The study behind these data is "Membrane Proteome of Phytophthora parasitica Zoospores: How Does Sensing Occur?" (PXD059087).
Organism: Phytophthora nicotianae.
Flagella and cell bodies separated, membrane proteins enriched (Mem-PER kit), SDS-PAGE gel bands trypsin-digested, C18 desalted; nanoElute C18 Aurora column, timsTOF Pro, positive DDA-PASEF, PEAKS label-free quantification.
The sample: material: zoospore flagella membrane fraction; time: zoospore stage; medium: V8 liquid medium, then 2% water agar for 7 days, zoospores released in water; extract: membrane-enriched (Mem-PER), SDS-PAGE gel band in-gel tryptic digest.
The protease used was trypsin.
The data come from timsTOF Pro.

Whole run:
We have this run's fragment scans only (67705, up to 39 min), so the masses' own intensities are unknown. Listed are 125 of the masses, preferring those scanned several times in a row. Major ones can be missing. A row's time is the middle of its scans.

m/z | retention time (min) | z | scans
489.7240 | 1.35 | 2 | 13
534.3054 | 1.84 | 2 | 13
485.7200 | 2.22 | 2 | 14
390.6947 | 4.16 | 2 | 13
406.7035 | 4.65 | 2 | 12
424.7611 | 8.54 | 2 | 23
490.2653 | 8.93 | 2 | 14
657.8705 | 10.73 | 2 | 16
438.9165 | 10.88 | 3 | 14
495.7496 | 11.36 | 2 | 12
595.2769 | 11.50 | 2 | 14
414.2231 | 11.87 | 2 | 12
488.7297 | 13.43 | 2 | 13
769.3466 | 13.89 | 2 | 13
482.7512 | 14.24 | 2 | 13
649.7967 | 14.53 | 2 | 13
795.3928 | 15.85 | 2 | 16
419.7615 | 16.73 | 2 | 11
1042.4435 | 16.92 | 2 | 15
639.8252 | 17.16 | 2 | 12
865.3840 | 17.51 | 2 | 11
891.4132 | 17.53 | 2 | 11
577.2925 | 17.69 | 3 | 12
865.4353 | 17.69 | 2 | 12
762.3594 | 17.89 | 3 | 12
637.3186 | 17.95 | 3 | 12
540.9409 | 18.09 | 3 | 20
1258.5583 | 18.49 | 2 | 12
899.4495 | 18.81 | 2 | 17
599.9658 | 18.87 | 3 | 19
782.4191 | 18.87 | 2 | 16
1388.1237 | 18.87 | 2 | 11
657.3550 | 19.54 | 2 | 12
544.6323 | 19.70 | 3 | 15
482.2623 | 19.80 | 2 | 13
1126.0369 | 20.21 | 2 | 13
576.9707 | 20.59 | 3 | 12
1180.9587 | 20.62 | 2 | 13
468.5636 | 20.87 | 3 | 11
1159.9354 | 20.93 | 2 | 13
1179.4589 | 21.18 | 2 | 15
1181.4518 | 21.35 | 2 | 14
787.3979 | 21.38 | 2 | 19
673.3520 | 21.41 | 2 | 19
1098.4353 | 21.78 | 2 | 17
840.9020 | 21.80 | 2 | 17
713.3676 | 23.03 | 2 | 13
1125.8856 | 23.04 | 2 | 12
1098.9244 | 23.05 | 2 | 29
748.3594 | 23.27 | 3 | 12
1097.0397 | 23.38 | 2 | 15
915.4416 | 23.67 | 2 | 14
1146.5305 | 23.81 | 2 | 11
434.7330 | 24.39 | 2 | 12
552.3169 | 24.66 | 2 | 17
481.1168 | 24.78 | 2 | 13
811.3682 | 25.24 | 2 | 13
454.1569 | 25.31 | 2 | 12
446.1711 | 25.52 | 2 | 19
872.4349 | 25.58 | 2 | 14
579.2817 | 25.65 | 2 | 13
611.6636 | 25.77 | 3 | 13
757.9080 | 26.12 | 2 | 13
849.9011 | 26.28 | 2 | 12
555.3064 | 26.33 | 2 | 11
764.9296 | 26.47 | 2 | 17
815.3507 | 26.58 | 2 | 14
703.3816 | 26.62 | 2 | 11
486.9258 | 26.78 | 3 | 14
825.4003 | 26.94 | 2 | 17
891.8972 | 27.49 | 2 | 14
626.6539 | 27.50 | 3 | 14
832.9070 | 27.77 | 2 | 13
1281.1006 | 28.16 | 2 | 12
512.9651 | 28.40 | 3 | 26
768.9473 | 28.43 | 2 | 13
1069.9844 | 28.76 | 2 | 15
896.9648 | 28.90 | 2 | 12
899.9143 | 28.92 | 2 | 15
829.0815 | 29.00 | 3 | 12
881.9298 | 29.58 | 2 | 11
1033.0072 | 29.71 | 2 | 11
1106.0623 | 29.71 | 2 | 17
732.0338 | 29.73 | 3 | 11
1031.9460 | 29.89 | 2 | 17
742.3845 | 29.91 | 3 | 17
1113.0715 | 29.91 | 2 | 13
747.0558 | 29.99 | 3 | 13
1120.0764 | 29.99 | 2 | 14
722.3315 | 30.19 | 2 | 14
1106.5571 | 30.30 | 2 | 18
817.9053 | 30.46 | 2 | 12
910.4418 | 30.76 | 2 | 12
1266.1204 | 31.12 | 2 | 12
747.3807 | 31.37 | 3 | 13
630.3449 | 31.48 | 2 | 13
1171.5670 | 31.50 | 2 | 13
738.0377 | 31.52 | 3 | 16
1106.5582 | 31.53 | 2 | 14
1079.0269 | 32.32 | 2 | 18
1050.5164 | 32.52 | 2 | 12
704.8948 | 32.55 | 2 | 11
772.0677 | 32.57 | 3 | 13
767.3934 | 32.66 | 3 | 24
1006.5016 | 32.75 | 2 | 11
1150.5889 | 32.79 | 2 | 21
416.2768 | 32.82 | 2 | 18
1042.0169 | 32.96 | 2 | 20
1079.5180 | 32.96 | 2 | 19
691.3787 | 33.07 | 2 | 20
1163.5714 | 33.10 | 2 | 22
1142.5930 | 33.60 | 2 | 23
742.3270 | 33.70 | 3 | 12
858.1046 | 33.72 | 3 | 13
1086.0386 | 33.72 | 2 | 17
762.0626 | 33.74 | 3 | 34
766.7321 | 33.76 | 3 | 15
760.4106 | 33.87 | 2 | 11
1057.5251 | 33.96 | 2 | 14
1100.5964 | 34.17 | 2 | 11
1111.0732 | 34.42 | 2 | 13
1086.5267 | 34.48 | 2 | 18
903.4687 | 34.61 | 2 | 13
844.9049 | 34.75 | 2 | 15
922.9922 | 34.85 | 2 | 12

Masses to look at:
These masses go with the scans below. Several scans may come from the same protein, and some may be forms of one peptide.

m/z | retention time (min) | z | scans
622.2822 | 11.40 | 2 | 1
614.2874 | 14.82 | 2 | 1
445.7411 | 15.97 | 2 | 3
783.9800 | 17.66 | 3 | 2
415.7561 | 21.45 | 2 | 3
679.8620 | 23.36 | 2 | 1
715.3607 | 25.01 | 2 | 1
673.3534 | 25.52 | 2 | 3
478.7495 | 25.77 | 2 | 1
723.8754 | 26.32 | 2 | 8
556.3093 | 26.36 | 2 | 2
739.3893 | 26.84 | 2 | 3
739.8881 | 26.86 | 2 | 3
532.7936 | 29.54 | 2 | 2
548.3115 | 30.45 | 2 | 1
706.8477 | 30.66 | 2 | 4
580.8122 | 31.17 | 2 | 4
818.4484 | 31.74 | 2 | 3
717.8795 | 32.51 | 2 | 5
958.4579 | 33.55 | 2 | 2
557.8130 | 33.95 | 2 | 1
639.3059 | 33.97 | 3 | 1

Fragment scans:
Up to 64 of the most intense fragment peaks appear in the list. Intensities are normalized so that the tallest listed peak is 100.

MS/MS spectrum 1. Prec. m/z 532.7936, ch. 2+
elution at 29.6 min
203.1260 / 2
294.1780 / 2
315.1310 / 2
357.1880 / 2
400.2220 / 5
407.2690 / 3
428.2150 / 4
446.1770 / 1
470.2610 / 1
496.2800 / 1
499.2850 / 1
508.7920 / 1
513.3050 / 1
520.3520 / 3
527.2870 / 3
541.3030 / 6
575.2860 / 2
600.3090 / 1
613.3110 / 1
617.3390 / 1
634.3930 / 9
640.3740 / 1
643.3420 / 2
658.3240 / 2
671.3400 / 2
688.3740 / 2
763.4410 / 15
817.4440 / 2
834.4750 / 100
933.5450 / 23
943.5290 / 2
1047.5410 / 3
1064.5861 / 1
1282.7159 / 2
Fragment matches: 294.18: y2, 315.13: int AEN, 407.27: y3, 428.22: int AENI, 470.26: int ENIL, 520.35: y4, 634.39: y5, 658.32: b6, 763.44: y6, 817.44: y7-NH3, 834.48: y7, 933.55: y8, 1064.59: p
Likeliest peptide: MVAENILFK [99%]

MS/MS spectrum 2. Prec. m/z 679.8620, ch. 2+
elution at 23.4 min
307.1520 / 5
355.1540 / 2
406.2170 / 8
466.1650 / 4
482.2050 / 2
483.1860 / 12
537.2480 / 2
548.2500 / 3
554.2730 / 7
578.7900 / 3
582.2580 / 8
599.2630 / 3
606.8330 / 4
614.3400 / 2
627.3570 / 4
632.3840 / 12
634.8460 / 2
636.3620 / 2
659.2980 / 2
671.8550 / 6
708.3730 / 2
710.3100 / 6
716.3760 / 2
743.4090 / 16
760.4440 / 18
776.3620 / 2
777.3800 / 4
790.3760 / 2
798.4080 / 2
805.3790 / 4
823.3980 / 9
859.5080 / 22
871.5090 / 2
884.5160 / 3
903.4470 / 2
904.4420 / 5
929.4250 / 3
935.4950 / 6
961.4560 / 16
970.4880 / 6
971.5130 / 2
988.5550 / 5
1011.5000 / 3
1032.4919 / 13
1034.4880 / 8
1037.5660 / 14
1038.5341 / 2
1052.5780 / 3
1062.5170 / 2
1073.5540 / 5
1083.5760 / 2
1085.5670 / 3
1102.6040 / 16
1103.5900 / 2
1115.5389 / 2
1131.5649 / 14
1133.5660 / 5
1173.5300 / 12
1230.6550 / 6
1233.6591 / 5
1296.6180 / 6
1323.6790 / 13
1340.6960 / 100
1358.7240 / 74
Fragment matches: 406.22: y3, 482.21: b4-H2O, 483.19: b4-NH3, 582.26: b5-NH3, 606.83: y10-H2O^2, 632.38: y5, 710.31: b6-NH3, 743.41: y6-NH3, 760.44: y6, 823.40: b7-NH3, 859.51: y7, 935.50: b8-H2O, 988.56: y8, 1052.58: b9, 1085.57: y9-NH3, 1102.60: y9, 1230.66: y10, 1358.72: p
Likeliest peptide: QQNEVQLLVC(cam)K [99%]
Probably mixed in: LLVAGQQVMAGDR, charge 2, m/z 679.37; its peaks: 904.44: y8, 961.46: y9, 1032.49: y10, 1131.56: y11

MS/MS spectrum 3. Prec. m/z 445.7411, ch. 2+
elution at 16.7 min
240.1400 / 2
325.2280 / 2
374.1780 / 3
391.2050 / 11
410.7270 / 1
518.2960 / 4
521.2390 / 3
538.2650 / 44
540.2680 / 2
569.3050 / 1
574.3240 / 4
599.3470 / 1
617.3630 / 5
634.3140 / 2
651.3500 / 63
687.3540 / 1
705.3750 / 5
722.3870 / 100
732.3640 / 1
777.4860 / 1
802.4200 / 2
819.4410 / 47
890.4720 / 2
Fragment matches: 521.24: y4-NH3, 538.27: y4, 569.31: b6-H2O, 634.31: y5-NH3, 651.35: y5, 722.39: y6, 802.42: y7-NH3, 819.44: y7, 890.47: p
Likeliest peptide: APAIFSER [99%]

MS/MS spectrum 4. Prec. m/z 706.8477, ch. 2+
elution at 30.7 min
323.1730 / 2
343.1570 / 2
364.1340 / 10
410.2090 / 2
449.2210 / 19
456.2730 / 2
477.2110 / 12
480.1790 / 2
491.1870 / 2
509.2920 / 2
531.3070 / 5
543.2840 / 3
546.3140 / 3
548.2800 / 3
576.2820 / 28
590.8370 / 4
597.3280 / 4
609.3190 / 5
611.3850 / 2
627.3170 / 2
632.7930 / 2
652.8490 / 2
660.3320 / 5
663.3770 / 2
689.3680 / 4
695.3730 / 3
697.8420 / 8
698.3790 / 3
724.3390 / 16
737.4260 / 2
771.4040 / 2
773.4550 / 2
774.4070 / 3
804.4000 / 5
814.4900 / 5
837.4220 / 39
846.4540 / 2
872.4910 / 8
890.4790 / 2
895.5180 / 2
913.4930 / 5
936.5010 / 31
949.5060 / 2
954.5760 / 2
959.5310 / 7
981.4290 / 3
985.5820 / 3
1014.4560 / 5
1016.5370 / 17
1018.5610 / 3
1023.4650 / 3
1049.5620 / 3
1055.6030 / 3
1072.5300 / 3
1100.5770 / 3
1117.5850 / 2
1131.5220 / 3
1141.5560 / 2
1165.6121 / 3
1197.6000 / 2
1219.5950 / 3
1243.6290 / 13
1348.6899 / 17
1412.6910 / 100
Fragment matches: 364.13: b3, 410.21: y7-H2O^2, 449.22: a4, 477.21: b4, 576.28: b5, 609.32: y5, 689.37: b6, 697.84: p-H2O^2, 724.34: y6, 804.40: b7, 837.42: y7, 872.49: y8-CH4SO, 936.50: y8, 985.58: y9-CH4SO, 1049.56: y9, 1412.69: p
Likeliest peptide: (pyro)-QHDIVLDAM(ox)FPK [90%]

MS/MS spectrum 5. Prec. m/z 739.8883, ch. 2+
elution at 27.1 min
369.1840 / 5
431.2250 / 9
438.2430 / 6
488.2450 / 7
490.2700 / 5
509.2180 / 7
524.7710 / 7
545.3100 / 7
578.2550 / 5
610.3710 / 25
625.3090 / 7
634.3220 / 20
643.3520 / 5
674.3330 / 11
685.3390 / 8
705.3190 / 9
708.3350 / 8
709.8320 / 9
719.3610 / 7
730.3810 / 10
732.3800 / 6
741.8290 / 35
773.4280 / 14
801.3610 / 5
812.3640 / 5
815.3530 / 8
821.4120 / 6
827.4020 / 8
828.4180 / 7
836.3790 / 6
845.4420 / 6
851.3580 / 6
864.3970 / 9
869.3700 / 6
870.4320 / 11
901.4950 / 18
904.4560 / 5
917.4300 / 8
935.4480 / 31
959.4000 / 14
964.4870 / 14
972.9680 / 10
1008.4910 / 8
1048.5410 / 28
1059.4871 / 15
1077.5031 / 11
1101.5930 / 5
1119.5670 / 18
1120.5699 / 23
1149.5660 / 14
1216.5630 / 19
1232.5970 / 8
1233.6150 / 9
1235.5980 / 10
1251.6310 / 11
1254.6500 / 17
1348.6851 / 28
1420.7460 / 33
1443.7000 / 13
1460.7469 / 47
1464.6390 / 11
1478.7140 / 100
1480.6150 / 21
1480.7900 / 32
Fragment matches: 431.23: y4, 524.77: b9^2, 634.32: b5, 674.33: b12^2, 828.42: y8-NH3, 836.38: b7, 845.44: y8, 917.43: b8-H2O, 935.45: b8, 1008.49: y9, 1048.54: b9, 1119.57: b10, 1120.57: b10 13C, 1233.62: b11, 1251.63: y11
Likeliest peptide: NIDKYN(deam)SVIANNI [85%]

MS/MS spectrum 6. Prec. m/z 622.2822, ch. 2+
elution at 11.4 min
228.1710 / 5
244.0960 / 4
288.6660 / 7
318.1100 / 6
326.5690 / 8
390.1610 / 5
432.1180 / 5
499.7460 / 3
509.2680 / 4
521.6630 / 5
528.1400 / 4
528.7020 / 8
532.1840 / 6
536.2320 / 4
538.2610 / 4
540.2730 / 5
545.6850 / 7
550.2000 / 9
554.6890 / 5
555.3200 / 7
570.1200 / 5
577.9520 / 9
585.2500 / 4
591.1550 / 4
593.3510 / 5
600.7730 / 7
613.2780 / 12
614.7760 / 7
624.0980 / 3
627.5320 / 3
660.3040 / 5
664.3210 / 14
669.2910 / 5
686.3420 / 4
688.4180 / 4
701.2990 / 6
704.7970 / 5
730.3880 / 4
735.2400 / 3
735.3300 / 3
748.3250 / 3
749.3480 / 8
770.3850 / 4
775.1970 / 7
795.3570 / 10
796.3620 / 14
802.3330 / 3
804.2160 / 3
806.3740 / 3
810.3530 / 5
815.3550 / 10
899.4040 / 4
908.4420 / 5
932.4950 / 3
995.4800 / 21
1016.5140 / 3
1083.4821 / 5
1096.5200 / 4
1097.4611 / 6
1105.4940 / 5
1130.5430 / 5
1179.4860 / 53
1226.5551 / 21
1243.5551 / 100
Fragment matches: 318.11: b3-H2O, 613.28: p-H2O^2, 664.32: y6, 795.36: y7, 810.35: b7, 908.44: y8, 995.48: y9, 1096.52: y10, 1097.46: b10
Likeliest peptide: M(ox)TSIMTEEASK [99%]

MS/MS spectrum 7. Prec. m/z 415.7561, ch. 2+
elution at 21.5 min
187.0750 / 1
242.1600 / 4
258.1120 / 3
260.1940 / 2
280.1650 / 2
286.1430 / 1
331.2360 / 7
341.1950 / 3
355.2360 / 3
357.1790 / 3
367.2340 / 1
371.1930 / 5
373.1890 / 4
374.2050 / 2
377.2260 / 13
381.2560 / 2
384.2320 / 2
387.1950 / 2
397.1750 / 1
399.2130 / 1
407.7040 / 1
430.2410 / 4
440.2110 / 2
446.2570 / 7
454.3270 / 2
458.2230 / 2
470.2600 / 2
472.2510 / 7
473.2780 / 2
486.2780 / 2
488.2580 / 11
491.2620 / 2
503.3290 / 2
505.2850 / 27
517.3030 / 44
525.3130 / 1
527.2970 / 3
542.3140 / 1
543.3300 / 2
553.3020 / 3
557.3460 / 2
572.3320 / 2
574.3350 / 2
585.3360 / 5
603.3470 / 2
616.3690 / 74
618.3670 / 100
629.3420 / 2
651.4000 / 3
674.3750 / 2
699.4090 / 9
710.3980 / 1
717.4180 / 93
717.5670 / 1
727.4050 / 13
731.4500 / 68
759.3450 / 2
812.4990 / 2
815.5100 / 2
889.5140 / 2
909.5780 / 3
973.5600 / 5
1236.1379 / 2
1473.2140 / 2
Fragment matches: 258.11: int ADA, 260.19: y2, 286.14: int VAD, 331.24: y3, 357.18: int VADA, 367.23: b4-H2O, 371.19: int ADAL, 446.26: y4, 517.30: y5, 553.30: b6-H2O, 616.37: y6, 699.41: y7-H2O, 717.42: y7
Likeliest peptide: LTVADALK [98%]

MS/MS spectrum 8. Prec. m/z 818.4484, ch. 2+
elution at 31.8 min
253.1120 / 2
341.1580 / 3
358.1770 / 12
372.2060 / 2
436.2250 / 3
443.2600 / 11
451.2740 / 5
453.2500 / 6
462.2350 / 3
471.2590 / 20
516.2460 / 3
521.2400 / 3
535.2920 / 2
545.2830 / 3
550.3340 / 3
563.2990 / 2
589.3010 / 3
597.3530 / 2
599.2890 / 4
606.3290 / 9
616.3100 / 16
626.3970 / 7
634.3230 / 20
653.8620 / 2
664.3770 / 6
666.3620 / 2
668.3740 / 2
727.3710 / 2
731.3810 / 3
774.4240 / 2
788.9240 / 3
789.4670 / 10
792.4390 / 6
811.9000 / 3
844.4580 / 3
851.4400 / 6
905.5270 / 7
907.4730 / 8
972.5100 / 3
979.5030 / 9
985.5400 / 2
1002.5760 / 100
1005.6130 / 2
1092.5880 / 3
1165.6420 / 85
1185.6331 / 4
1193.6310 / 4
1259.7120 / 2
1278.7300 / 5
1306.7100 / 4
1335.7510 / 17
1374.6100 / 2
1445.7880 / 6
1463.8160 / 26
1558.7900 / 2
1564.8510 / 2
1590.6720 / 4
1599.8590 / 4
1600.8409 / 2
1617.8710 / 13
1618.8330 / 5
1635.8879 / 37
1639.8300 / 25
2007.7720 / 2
Fragment matches: 358.18: b4, 451.27: y3, 453.25: b5-H2O, 462.24: int QGIY, 471.26: b5, 550.33: y4, 606.33: a6, 616.31: b6-H2O, 634.32: b6, 664.38: y5, 668.37: y11^2, 731.38: b7, 774.42: y13-NH3^2, 792.44: y6, 844.46: b8, 905.53: y7, 972.51: b9, 985.54: y8-NH3, 1002.58: y8, 1165.64: y9, 1185.63: b11, 1278.73: y10, 1335.75: y11, 1463.82: y12, 1564.85: y13, 1635.89: p
Likeliest peptide: ATQGIYPLQNVYIR [99%]

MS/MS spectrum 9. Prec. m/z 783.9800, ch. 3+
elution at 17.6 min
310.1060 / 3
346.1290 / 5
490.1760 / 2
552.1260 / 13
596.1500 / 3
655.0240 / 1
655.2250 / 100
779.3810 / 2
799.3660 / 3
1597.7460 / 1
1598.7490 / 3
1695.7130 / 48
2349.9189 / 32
Fragment matches: none made
Likeliest peptide: unassigned

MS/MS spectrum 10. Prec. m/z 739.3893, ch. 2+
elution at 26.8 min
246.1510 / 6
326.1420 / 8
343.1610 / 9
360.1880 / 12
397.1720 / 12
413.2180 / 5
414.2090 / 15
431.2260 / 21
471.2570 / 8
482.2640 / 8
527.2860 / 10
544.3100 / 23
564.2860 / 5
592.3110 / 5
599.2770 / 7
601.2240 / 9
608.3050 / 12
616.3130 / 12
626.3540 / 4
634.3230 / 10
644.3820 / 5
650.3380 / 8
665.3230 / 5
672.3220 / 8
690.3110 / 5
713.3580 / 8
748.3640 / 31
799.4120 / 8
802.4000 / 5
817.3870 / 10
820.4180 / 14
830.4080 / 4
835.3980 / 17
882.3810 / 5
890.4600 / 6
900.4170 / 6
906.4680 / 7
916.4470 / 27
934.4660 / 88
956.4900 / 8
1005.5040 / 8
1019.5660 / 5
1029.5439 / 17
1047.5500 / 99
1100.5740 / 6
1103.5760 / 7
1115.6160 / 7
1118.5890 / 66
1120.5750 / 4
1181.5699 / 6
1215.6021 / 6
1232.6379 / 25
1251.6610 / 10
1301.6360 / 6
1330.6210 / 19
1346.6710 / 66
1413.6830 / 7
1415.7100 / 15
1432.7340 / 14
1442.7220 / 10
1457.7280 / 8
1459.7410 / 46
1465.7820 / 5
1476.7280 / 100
Against scan 5, the neutral mass is about 1.00 Da lighter. The peaks in common include scan 5's b5 and y4. Shifted by that mass: that scan's b7 to 835.40, b8 to 934.47, b9 to 1047.55, b10 to 1118.59, b11 to 1232.64.
Fragment matches: 343.16: b3, 360.19: y3, 413.22: y4-H2O, 431.23: y4, 471.26: b4, 527.29: y5-NH3, 544.31: y5, 608.31: b11-NH3^2, 616.31: b5-H2O, 626.35: y6-NH3, 634.32: b5, 665.32: b12-NH3^2, 748.36: b6, 817.39: b7-H2O, 835.40: b7, 906.47: a8, 916.45: b8-H2O, 934.47: b8, 1029.54: b9-H2O, 1047.55: b9, 1100.57: b10-H2O, 1118.59: b10, 1215.60: b11-NH3, 1232.64: b11, 1346.67: b12
Likeliest peptide: NIDKYNSVIANNI [99%]

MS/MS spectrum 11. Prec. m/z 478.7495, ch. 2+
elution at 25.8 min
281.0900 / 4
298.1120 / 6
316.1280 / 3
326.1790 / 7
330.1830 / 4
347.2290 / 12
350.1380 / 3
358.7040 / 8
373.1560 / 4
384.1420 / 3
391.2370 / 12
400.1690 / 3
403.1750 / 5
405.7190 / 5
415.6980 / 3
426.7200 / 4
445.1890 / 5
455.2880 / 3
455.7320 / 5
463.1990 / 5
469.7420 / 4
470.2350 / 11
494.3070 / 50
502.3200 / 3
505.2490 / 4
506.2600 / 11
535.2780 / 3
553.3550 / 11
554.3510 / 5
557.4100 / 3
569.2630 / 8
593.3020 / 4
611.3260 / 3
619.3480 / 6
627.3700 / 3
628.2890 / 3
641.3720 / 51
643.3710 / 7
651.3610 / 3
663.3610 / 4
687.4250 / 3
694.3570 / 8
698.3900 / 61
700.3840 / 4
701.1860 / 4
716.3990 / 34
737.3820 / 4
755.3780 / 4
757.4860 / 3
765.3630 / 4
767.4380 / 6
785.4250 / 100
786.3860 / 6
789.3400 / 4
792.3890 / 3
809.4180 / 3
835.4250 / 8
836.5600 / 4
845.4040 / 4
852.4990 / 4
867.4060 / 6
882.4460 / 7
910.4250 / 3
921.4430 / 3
Fragment matches: 298.11: b4-H2O, 316.13: b4, 347.23: y3, 445.19: b5-H2O, 463.20: b5, 469.74: p-H2O^2, 470.24: p-NH3^2, 494.31: y4, 641.37: y5, 698.39: y6, 785.43: y7, 792.39: b8-H2O, 882.45: y8-NH3
Likeliest peptide: GNSGFFSLK [99%]

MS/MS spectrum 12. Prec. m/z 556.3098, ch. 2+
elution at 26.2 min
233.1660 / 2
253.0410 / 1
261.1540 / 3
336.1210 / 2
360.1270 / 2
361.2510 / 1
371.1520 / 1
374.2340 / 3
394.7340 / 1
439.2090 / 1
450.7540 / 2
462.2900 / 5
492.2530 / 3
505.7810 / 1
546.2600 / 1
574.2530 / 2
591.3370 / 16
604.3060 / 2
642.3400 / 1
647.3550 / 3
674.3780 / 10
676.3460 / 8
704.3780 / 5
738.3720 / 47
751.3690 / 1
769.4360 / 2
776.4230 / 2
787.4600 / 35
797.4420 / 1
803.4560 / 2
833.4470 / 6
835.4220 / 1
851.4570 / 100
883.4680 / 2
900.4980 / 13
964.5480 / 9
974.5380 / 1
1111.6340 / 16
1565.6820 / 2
Fragment matches: 233.17: a2, 361.25: y3, 462.29: y4, 591.34: y5, 674.38: y6-CH4SO, 738.37: y6, 751.37: b6, 787.46: y7-CH4SO, 833.45: y7-H2O, 851.46: y7, 964.55: y8
Likeliest peptide: FIIM(ox)ETTLK [99%]

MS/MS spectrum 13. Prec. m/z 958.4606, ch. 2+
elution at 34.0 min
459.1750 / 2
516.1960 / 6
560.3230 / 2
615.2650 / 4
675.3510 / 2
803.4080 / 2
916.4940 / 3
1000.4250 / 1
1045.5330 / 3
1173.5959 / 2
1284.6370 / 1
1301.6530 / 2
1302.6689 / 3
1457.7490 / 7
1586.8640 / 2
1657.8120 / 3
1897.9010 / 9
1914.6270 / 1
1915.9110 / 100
Fragment matches: 459.18: b4, 516.20: b5, 560.32: y4, 615.27: b6, 675.35: y5, 803.41: y6, 916.49: y7, 1000.43: b9, 1045.53: y8, 1173.60: y9, 1284.64: y10-NH3, 1301.65: y10, 1457.75: y12, 1657.81: y14, 1915.91: p
Likeliest peptide: (ac)-TDAEGVQQELQDYLHK [99%]

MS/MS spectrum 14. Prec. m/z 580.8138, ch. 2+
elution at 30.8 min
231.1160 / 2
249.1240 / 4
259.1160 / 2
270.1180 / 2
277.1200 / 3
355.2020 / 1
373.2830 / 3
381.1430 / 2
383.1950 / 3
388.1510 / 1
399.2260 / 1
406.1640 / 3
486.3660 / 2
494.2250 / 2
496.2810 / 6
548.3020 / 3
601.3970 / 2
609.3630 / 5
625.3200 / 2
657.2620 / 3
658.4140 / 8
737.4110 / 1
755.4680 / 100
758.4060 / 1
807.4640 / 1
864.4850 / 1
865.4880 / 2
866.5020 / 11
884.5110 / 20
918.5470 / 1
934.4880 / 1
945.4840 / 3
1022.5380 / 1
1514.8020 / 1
Fragment matches: 249.12: a2, 277.12: b2, 373.28: y3, 383.20: int PGDI, 388.15: b3-H2O, 399.23: int GDII, 406.16: b3, 486.37: y4, 496.28: int PGDII, 601.40: y5, 609.36: int PGDIII, 657.26: b6-H2O, 658.41: y6, 755.47: y7, 866.50: y8-H2O, 884.51: y8
Likeliest peptide: EFEPGDIIIK [99%]

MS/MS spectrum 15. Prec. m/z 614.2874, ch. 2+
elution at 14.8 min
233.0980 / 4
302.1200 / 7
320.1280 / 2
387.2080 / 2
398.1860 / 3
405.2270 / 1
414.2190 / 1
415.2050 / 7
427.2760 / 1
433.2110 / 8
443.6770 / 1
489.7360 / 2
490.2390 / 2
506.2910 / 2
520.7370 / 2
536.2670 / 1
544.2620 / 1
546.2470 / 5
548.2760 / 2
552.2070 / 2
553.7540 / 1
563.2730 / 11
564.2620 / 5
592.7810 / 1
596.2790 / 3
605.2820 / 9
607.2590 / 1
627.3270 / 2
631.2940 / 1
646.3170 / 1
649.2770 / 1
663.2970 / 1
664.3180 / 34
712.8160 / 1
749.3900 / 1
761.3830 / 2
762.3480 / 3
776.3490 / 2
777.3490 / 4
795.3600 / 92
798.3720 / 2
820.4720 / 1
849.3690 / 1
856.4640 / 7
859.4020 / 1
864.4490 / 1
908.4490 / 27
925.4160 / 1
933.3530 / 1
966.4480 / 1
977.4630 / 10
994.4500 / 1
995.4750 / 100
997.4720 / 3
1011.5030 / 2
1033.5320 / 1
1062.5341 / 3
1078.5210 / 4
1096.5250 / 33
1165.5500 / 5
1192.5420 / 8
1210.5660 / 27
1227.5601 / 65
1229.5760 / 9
Relative to scan 6, the neutral mass is about 15.99 Da lighter. Shared peaks include that scan's y6, y7, y8, y9 and y10.
Fragment matches: 233.10: b2, 302.12: b3-H2O, 320.13: b3, 398.19: y7^2, 415.21: b4-H2O, 433.21: b4, 489.74: y9-NH3^2, 546.25: b5-H2O, 563.27: y5, 564.26: b5, 605.28: p-H2O^2, 646.32: y6-H2O, 664.32: y6, 776.35: b7-H2O, 777.35: y7-H2O, 795.36: y7, 908.45: y8, 977.46: y9-H2O, 995.48: y9, 1078.52: y10-H2O, 1096.53: y10, 1227.56: p
Likeliest peptide: MTSIMTEEASK [99%]

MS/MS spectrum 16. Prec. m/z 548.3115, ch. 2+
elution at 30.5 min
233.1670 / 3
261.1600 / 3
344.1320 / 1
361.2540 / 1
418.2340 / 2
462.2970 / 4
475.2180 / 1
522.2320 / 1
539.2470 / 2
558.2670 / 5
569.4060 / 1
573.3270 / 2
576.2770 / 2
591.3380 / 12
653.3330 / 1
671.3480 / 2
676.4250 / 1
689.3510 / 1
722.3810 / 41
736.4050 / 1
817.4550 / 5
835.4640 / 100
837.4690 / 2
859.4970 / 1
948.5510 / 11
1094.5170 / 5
Against scan 12, the neutral mass is about 16.00 Da lighter. The peaks in common include scan 12's y4 and y5. Moved by the same mass: that scan's y6 to 722.38, y7 to 835.46, y8 to 948.55.
Fragment matches: 233.17: a2, 261.16: b2, 418.23: y7^2, 462.30: y4, 573.33: y5-H2O, 591.34: y5, 722.38: y6, 817.46: y7-H2O, 835.46: y7, 948.55: y8
Likeliest peptide: FIIMETTLK [99%]

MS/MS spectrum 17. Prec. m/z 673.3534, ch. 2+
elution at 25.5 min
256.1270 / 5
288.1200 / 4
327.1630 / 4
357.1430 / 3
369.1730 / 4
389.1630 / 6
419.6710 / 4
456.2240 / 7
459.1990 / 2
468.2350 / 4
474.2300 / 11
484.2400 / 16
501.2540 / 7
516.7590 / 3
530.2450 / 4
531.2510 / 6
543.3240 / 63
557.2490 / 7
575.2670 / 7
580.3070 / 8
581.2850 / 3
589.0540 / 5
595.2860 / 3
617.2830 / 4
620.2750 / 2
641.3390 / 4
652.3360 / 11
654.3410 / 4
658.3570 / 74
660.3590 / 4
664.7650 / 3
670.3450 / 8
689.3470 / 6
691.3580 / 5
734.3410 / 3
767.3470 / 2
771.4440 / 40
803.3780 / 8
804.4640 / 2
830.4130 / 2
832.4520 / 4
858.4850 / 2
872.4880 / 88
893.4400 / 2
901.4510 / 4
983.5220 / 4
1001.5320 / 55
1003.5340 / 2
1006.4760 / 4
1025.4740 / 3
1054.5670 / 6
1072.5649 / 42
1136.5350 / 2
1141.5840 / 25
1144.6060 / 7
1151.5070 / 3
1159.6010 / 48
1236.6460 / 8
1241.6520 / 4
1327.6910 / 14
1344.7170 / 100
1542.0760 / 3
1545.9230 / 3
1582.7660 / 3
Fragment matches: 256.13: b3-H2O, 288.12: int SAE, 327.16: b4-H2O, 543.32: y5, 557.25: b6-H2O, 575.27: b6, 580.31: y11^2, 658.36: y6, 670.35: b7-H2O, 771.44: y7, 803.38: b8, 872.49: y8, 983.52: y9-H2O, 1001.53: y9, 1054.57: y10-H2O, 1072.56: y10, 1141.58: y11-H2O, 1159.60: y11, 1241.65: y12-NH3
Likeliest peptide: SVSAETIDPLSAR [99%]

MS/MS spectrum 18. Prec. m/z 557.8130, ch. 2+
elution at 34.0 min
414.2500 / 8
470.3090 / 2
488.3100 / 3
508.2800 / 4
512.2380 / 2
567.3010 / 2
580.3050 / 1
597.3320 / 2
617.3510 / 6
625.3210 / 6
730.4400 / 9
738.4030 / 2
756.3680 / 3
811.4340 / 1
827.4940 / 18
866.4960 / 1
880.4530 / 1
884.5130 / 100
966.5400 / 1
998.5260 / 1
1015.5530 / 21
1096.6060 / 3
Fragment matches: 414.25: y7^2, 488.31: y4, 508.28: y9^2, 617.35: y5, 730.44: y6, 827.49: y7, 866.50: y8-H2O, 884.51: y8, 998.53: y9-NH3, 1015.55: y9
Likeliest peptide: VMGPLEDILK [99%]

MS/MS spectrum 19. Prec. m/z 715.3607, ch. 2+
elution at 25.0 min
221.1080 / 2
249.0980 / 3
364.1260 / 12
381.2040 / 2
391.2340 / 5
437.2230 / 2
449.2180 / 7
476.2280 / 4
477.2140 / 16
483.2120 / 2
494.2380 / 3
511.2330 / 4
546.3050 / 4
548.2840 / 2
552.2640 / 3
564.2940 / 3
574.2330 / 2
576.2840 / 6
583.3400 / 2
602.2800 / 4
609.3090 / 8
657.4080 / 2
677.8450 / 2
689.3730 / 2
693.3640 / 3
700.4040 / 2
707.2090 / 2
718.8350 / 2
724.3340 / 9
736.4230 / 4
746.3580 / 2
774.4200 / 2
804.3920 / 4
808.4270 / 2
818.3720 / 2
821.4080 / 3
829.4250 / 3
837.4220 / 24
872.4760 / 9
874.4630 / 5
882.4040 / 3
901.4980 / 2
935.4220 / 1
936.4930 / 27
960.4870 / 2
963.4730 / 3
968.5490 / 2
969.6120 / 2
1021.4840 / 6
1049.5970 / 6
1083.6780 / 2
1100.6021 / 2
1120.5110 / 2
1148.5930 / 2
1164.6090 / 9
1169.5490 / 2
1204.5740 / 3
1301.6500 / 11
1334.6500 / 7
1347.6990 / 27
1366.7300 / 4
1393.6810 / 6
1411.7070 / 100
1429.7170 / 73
Against scan 4, this peptide measures about 17.03 Da heavier. Shared peaks include scan 4's y5, y6, y7 and y8. Shifted by that mass: that scan's b4 to 494.24, b7 to 821.41.
Fragment matches: 249.10: b2-NH3, 364.13: b3-NH3, 391.23: y3, 476.23: b4-H2O, 477.21: b4-NH3, 494.24: b4, 511.23: b9-H2O^2, 576.28: b5-NH3, 609.31: y5, 689.37: b6-NH3, 724.33: y6, 804.39: b7-NH3, 821.41: b7, 837.42: y7, 936.49: y8, 1021.48: b9-H2O, 1100.60: y10-CH4SO, 1164.61: y10, 1169.55: b10-NH3, 1301.65: y11, 1429.72: p
Likeliest peptide: QHDIVLDAM(ox)FPK [99%]

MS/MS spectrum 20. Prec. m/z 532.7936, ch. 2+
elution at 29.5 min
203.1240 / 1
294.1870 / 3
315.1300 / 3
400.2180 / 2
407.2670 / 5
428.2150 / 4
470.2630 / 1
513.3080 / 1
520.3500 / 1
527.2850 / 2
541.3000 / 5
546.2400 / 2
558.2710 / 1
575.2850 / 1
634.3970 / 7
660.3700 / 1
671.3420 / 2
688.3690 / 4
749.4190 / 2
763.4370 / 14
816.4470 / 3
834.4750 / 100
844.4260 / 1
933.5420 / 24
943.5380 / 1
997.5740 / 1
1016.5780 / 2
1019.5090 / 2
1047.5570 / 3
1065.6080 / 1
Same precursor as scan 1 and at about the same time. Recurring here: that scan's y3, y4, y5, y6, y7 and y8.
Fragment matches: 203.12: a2, 294.19: y2, 315.13: int AEN, 407.27: y3, 428.22: int AENI, 470.26: int ENIL, 520.35: y4, 634.40: y5, 763.44: y6, 834.48: y7, 933.54: y8
Likeliest peptide: MVAENILFK [99%]

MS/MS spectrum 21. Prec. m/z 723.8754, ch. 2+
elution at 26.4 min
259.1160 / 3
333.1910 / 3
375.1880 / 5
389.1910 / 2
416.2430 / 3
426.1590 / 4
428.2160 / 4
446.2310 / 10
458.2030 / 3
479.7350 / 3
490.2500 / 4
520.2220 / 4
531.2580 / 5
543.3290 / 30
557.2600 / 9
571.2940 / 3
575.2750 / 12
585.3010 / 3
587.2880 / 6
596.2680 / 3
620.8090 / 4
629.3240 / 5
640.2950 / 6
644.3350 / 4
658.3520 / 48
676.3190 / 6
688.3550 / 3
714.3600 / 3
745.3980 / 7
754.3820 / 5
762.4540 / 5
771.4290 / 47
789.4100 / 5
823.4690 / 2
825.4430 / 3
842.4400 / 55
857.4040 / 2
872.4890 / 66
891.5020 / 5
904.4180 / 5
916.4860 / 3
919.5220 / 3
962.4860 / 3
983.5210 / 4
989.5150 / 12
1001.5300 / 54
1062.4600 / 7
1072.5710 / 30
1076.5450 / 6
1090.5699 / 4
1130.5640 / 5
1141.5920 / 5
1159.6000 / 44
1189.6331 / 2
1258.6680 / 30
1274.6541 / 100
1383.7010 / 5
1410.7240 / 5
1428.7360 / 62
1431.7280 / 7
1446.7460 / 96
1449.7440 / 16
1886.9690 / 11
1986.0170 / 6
Relative to scan 17, this peptide measures about 101.04 Da heavier. Recurring here: that scan's y5, y6, y7, y8, y9, y10 and y11. Shifted by that mass: that scan's b6 to 676.32 (b7 here), b8 to 904.42 (b9 here).
Fragment matches: 333.19: y3, 375.19: b4, 428.22: b5-H2O, 446.23: b5, 543.33: y5, 557.26: b6-H2O, 571.29: y11-H2O^2, 575.28: b6, 658.35: y6, 676.32: b7, 771.43: y7, 789.41: b8, 872.49: y8, 904.42: b9, 983.52: y9-H2O, 1001.53: y9, 1072.57: y10, 1141.59: y11-H2O, 1159.60: y11, 1258.67: y12, 1446.75: p
Likeliest peptide: TSVSAETIDPLSAR [99%]

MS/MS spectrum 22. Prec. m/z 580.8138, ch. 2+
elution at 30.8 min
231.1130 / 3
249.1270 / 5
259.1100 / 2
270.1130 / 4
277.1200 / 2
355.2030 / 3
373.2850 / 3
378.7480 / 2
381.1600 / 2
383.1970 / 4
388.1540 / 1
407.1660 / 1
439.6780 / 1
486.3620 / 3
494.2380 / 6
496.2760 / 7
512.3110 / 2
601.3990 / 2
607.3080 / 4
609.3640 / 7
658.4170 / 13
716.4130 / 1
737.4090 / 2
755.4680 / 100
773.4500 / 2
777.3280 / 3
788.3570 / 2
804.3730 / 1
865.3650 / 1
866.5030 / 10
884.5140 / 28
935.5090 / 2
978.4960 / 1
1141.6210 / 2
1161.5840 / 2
The same precursor as scan 14 and at about the same time. Recurring here: that scan's b2, y3, y4, y5, y6, y7 and y8.
Fragment matches: 249.13: a2, 259.11: b2-H2O, 277.12: b2, 373.29: y3, 383.20: int PGDI, 388.15: b3-H2O, 486.36: y4, 496.28: int PGDII, 601.40: y5, 609.36: int PGDIII, 658.42: y6, 755.47: y7, 788.36: b7, 866.50: y8-H2O, 884.51: y8
Likeliest peptide: EFEPGDIIIK [99%]

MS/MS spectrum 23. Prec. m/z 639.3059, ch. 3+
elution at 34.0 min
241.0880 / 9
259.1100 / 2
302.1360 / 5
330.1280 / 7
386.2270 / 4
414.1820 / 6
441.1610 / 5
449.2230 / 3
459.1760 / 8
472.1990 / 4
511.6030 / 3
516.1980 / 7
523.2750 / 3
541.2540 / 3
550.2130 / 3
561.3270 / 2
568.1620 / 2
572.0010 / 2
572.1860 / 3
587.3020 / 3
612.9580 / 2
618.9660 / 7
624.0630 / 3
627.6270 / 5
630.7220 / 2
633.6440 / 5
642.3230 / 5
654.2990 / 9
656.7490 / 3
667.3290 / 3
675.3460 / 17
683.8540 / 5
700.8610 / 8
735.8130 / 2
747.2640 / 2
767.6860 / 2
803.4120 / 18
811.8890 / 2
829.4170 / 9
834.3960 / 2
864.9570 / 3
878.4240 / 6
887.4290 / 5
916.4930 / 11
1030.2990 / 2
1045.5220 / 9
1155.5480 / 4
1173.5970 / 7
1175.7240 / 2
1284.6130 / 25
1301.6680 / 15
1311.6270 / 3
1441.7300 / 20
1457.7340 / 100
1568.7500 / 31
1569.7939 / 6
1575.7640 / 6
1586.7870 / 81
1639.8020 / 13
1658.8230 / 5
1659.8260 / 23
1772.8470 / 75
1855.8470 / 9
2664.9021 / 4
Same neutral mass as scan 13, in a different charge state and at about the same time. Recurring here: that scan's b5, y5, y6, y7, y8, y9, y10 and y12.
Fragment matches: 302.14: a3, 330.13: b3, 441.16: b4-H2O, 459.18: b4, 516.20: b5, 523.28: y8^2, 587.30: y9^2, 642.32: y10-H2O^2, 675.35: y5, 700.86: y11^2, 803.41: y6, 829.42: y14^2, 878.42: y15-NH3^2, 916.49: y7, 1045.52: y8, 1173.60: y9, 1284.61: y10-NH3, 1301.67: y10, 1457.73: y12, 1568.75: y13-H2O, 1586.79: y13, 1639.80: y14-H2O, 1772.85: y15
Likeliest peptide: (ac)-TDAEGVQQELQDYLHK [99%]

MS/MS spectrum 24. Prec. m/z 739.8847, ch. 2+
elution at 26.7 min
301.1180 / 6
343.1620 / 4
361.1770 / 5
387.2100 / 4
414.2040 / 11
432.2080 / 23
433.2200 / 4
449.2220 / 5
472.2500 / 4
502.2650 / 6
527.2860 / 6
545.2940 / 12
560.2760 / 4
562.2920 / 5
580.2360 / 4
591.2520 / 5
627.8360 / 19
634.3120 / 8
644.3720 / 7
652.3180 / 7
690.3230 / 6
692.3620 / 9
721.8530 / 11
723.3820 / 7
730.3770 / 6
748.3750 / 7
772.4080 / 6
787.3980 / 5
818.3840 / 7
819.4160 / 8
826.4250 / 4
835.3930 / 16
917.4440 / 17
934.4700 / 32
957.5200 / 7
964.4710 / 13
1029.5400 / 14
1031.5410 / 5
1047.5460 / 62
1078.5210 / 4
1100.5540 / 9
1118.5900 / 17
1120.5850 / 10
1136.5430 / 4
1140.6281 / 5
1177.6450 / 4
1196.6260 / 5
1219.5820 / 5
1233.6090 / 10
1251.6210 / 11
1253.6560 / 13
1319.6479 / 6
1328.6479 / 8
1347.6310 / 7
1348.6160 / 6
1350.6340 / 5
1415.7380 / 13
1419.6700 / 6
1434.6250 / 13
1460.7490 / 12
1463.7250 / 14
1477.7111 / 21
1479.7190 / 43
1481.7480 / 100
The same precursor as scan 5 and at about the same time. A modification may sit on another residue here, which would move the fragments between the two sites. Recurring here: that scan's b5, b11 and y11.
Fragment matches: 343.16: b3, 361.18: y3, 432.21: y4, 545.29: y5, 634.31: b5, 644.37: y6, 748.38: b6, 818.38: b7-NH3, 835.39: b7, 917.44: b8-NH3, 934.47: b8, 1029.54: b9-H2O, 1047.55: b9, 1100.55: b10-H2O, 1118.59: b10, 1233.61: b11, 1251.62: y11, 1347.63: b12
Likeliest peptide: NIDKYNSVIAN(deam)NI [60%]; or NIDKYNSVIANN(deam)I [35%]

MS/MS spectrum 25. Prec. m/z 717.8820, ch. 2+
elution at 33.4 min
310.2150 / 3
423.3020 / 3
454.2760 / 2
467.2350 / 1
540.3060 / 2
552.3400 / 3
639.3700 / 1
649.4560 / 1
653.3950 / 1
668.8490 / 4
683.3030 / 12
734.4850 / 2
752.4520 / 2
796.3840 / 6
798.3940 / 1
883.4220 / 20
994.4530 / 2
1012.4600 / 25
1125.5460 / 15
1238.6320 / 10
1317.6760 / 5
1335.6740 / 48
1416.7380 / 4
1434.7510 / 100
Fragment matches: 310.22: b3, 423.30: b4, 540.31: int PLLES, 552.34: b5, 639.37: b6, 683.30: y5, 752.45: b7, 796.38: y6, 883.42: y7, 994.45: y8-H2O, 1012.46: y8, 1125.55: y9, 1238.63: y10, 1317.68: y11-H2O, 1335.67: y11, 1434.75: p
Likeliest peptide: VPLLESLSEYER [99%]

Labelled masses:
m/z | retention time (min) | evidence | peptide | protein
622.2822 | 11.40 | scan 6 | M(ox)TSIMTEEASK | Small ribosomal subunit protein eS1 (W2JL72)
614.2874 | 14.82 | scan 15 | MTSIMTEEASK | Small ribosomal subunit protein eS1 (W2JL72)
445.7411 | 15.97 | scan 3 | APAIFSER | Small ribosomal subunit protein eS1 (W2JL72)
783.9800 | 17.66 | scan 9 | unknown | -
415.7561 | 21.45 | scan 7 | LTVADALK | cAMP-dependent protein kinase regulatory subunit (W2MD97)
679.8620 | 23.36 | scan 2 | QQNEVQLLVC(cam)K | EGF-like domain-containing protein (W2NT94)
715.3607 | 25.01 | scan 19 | QHDIVLDAM(ox)FPK | cAMP-dependent protein kinase regulatory subunit (W2MD97)
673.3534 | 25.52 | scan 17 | SVSAETIDPLSAR | cAMP-dependent protein kinase regulatory subunit (W2MD97)
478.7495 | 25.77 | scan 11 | GNSGFFSLK | EGF-like domain-containing protein (W2NT94)
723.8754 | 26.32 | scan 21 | TSVSAETIDPLSAR | cAMP-dependent protein kinase regulatory subunit (W2MD97)
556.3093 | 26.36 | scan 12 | FIIM(ox)ETTLK | cAMP-dependent protein kinase regulatory subunit (W2MD97)
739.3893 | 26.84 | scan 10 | NIDKYNSVIANNI | cAMP-dependent protein kinase regulatory subunit (W2MD97)
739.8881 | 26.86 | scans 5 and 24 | NIDKYN(deam)SVIANNI | cAMP-dependent protein kinase regulatory subunit (W2MD97)
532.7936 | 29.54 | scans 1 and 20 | MVAENILFK | cAMP-dependent protein kinase regulatory subunit (W2MD97)
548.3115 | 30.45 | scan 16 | FIIMETTLK | cAMP-dependent protein kinase regulatory subunit (W2MD97)
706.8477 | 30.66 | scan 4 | (pyro)-QHDIVLDAM(ox)FPK | cAMP-dependent protein kinase regulatory subunit (W2MD97)
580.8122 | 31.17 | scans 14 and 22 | EFEPGDIIIK | cAMP-dependent protein kinase regulatory subunit (W2MD97)
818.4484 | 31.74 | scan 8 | ATQGIYPLQNVYIR | Small ribosomal subunit protein eS1 (W2JL72)
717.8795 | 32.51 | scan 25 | VPLLESLSEYER | cAMP-dependent protein kinase regulatory subunit (W2MD97)
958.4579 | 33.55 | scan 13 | (ac)-TDAEGVQQELQDYLHK | cAMP-dependent protein kinase regulatory subunit (W2MD97)
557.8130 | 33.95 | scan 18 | VMGPLEDILK | cAMP-dependent protein kinase regulatory subunit (W2MD97)
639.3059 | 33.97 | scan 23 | (ac)-TDAEGVQQELQDYLHK | cAMP-dependent protein kinase regulatory subunit (W2MD97)

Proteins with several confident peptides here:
- Scans 1, 4, 5, 7, 10, 12, 13, 14, 16, 17, 18, 19, 20, 21, 22, 23, 24 and 25: 11 peptides of cAMP-dependent protein kinase regulatory subunit (AM587_10007020, W2MD97). These scans cover residues 2-17, 111-124, 144-152, 158-179, 246-254, 266-285, 371-380 and 382-394 of its 394 residues.
- Scans 2 and 11: 2 peptides of EGF-like domain-containing protein (L914_04348, W2NT94). These scans cover residues 508-527 of its 679 residues.
- Scans 3, 6, 8 and 15: 3 peptides of Small ribosomal subunit protein eS1 (AM587_10012785, W2JL72). These scans cover residues 34-41, 168-178 and 200-213 of its 261 residues.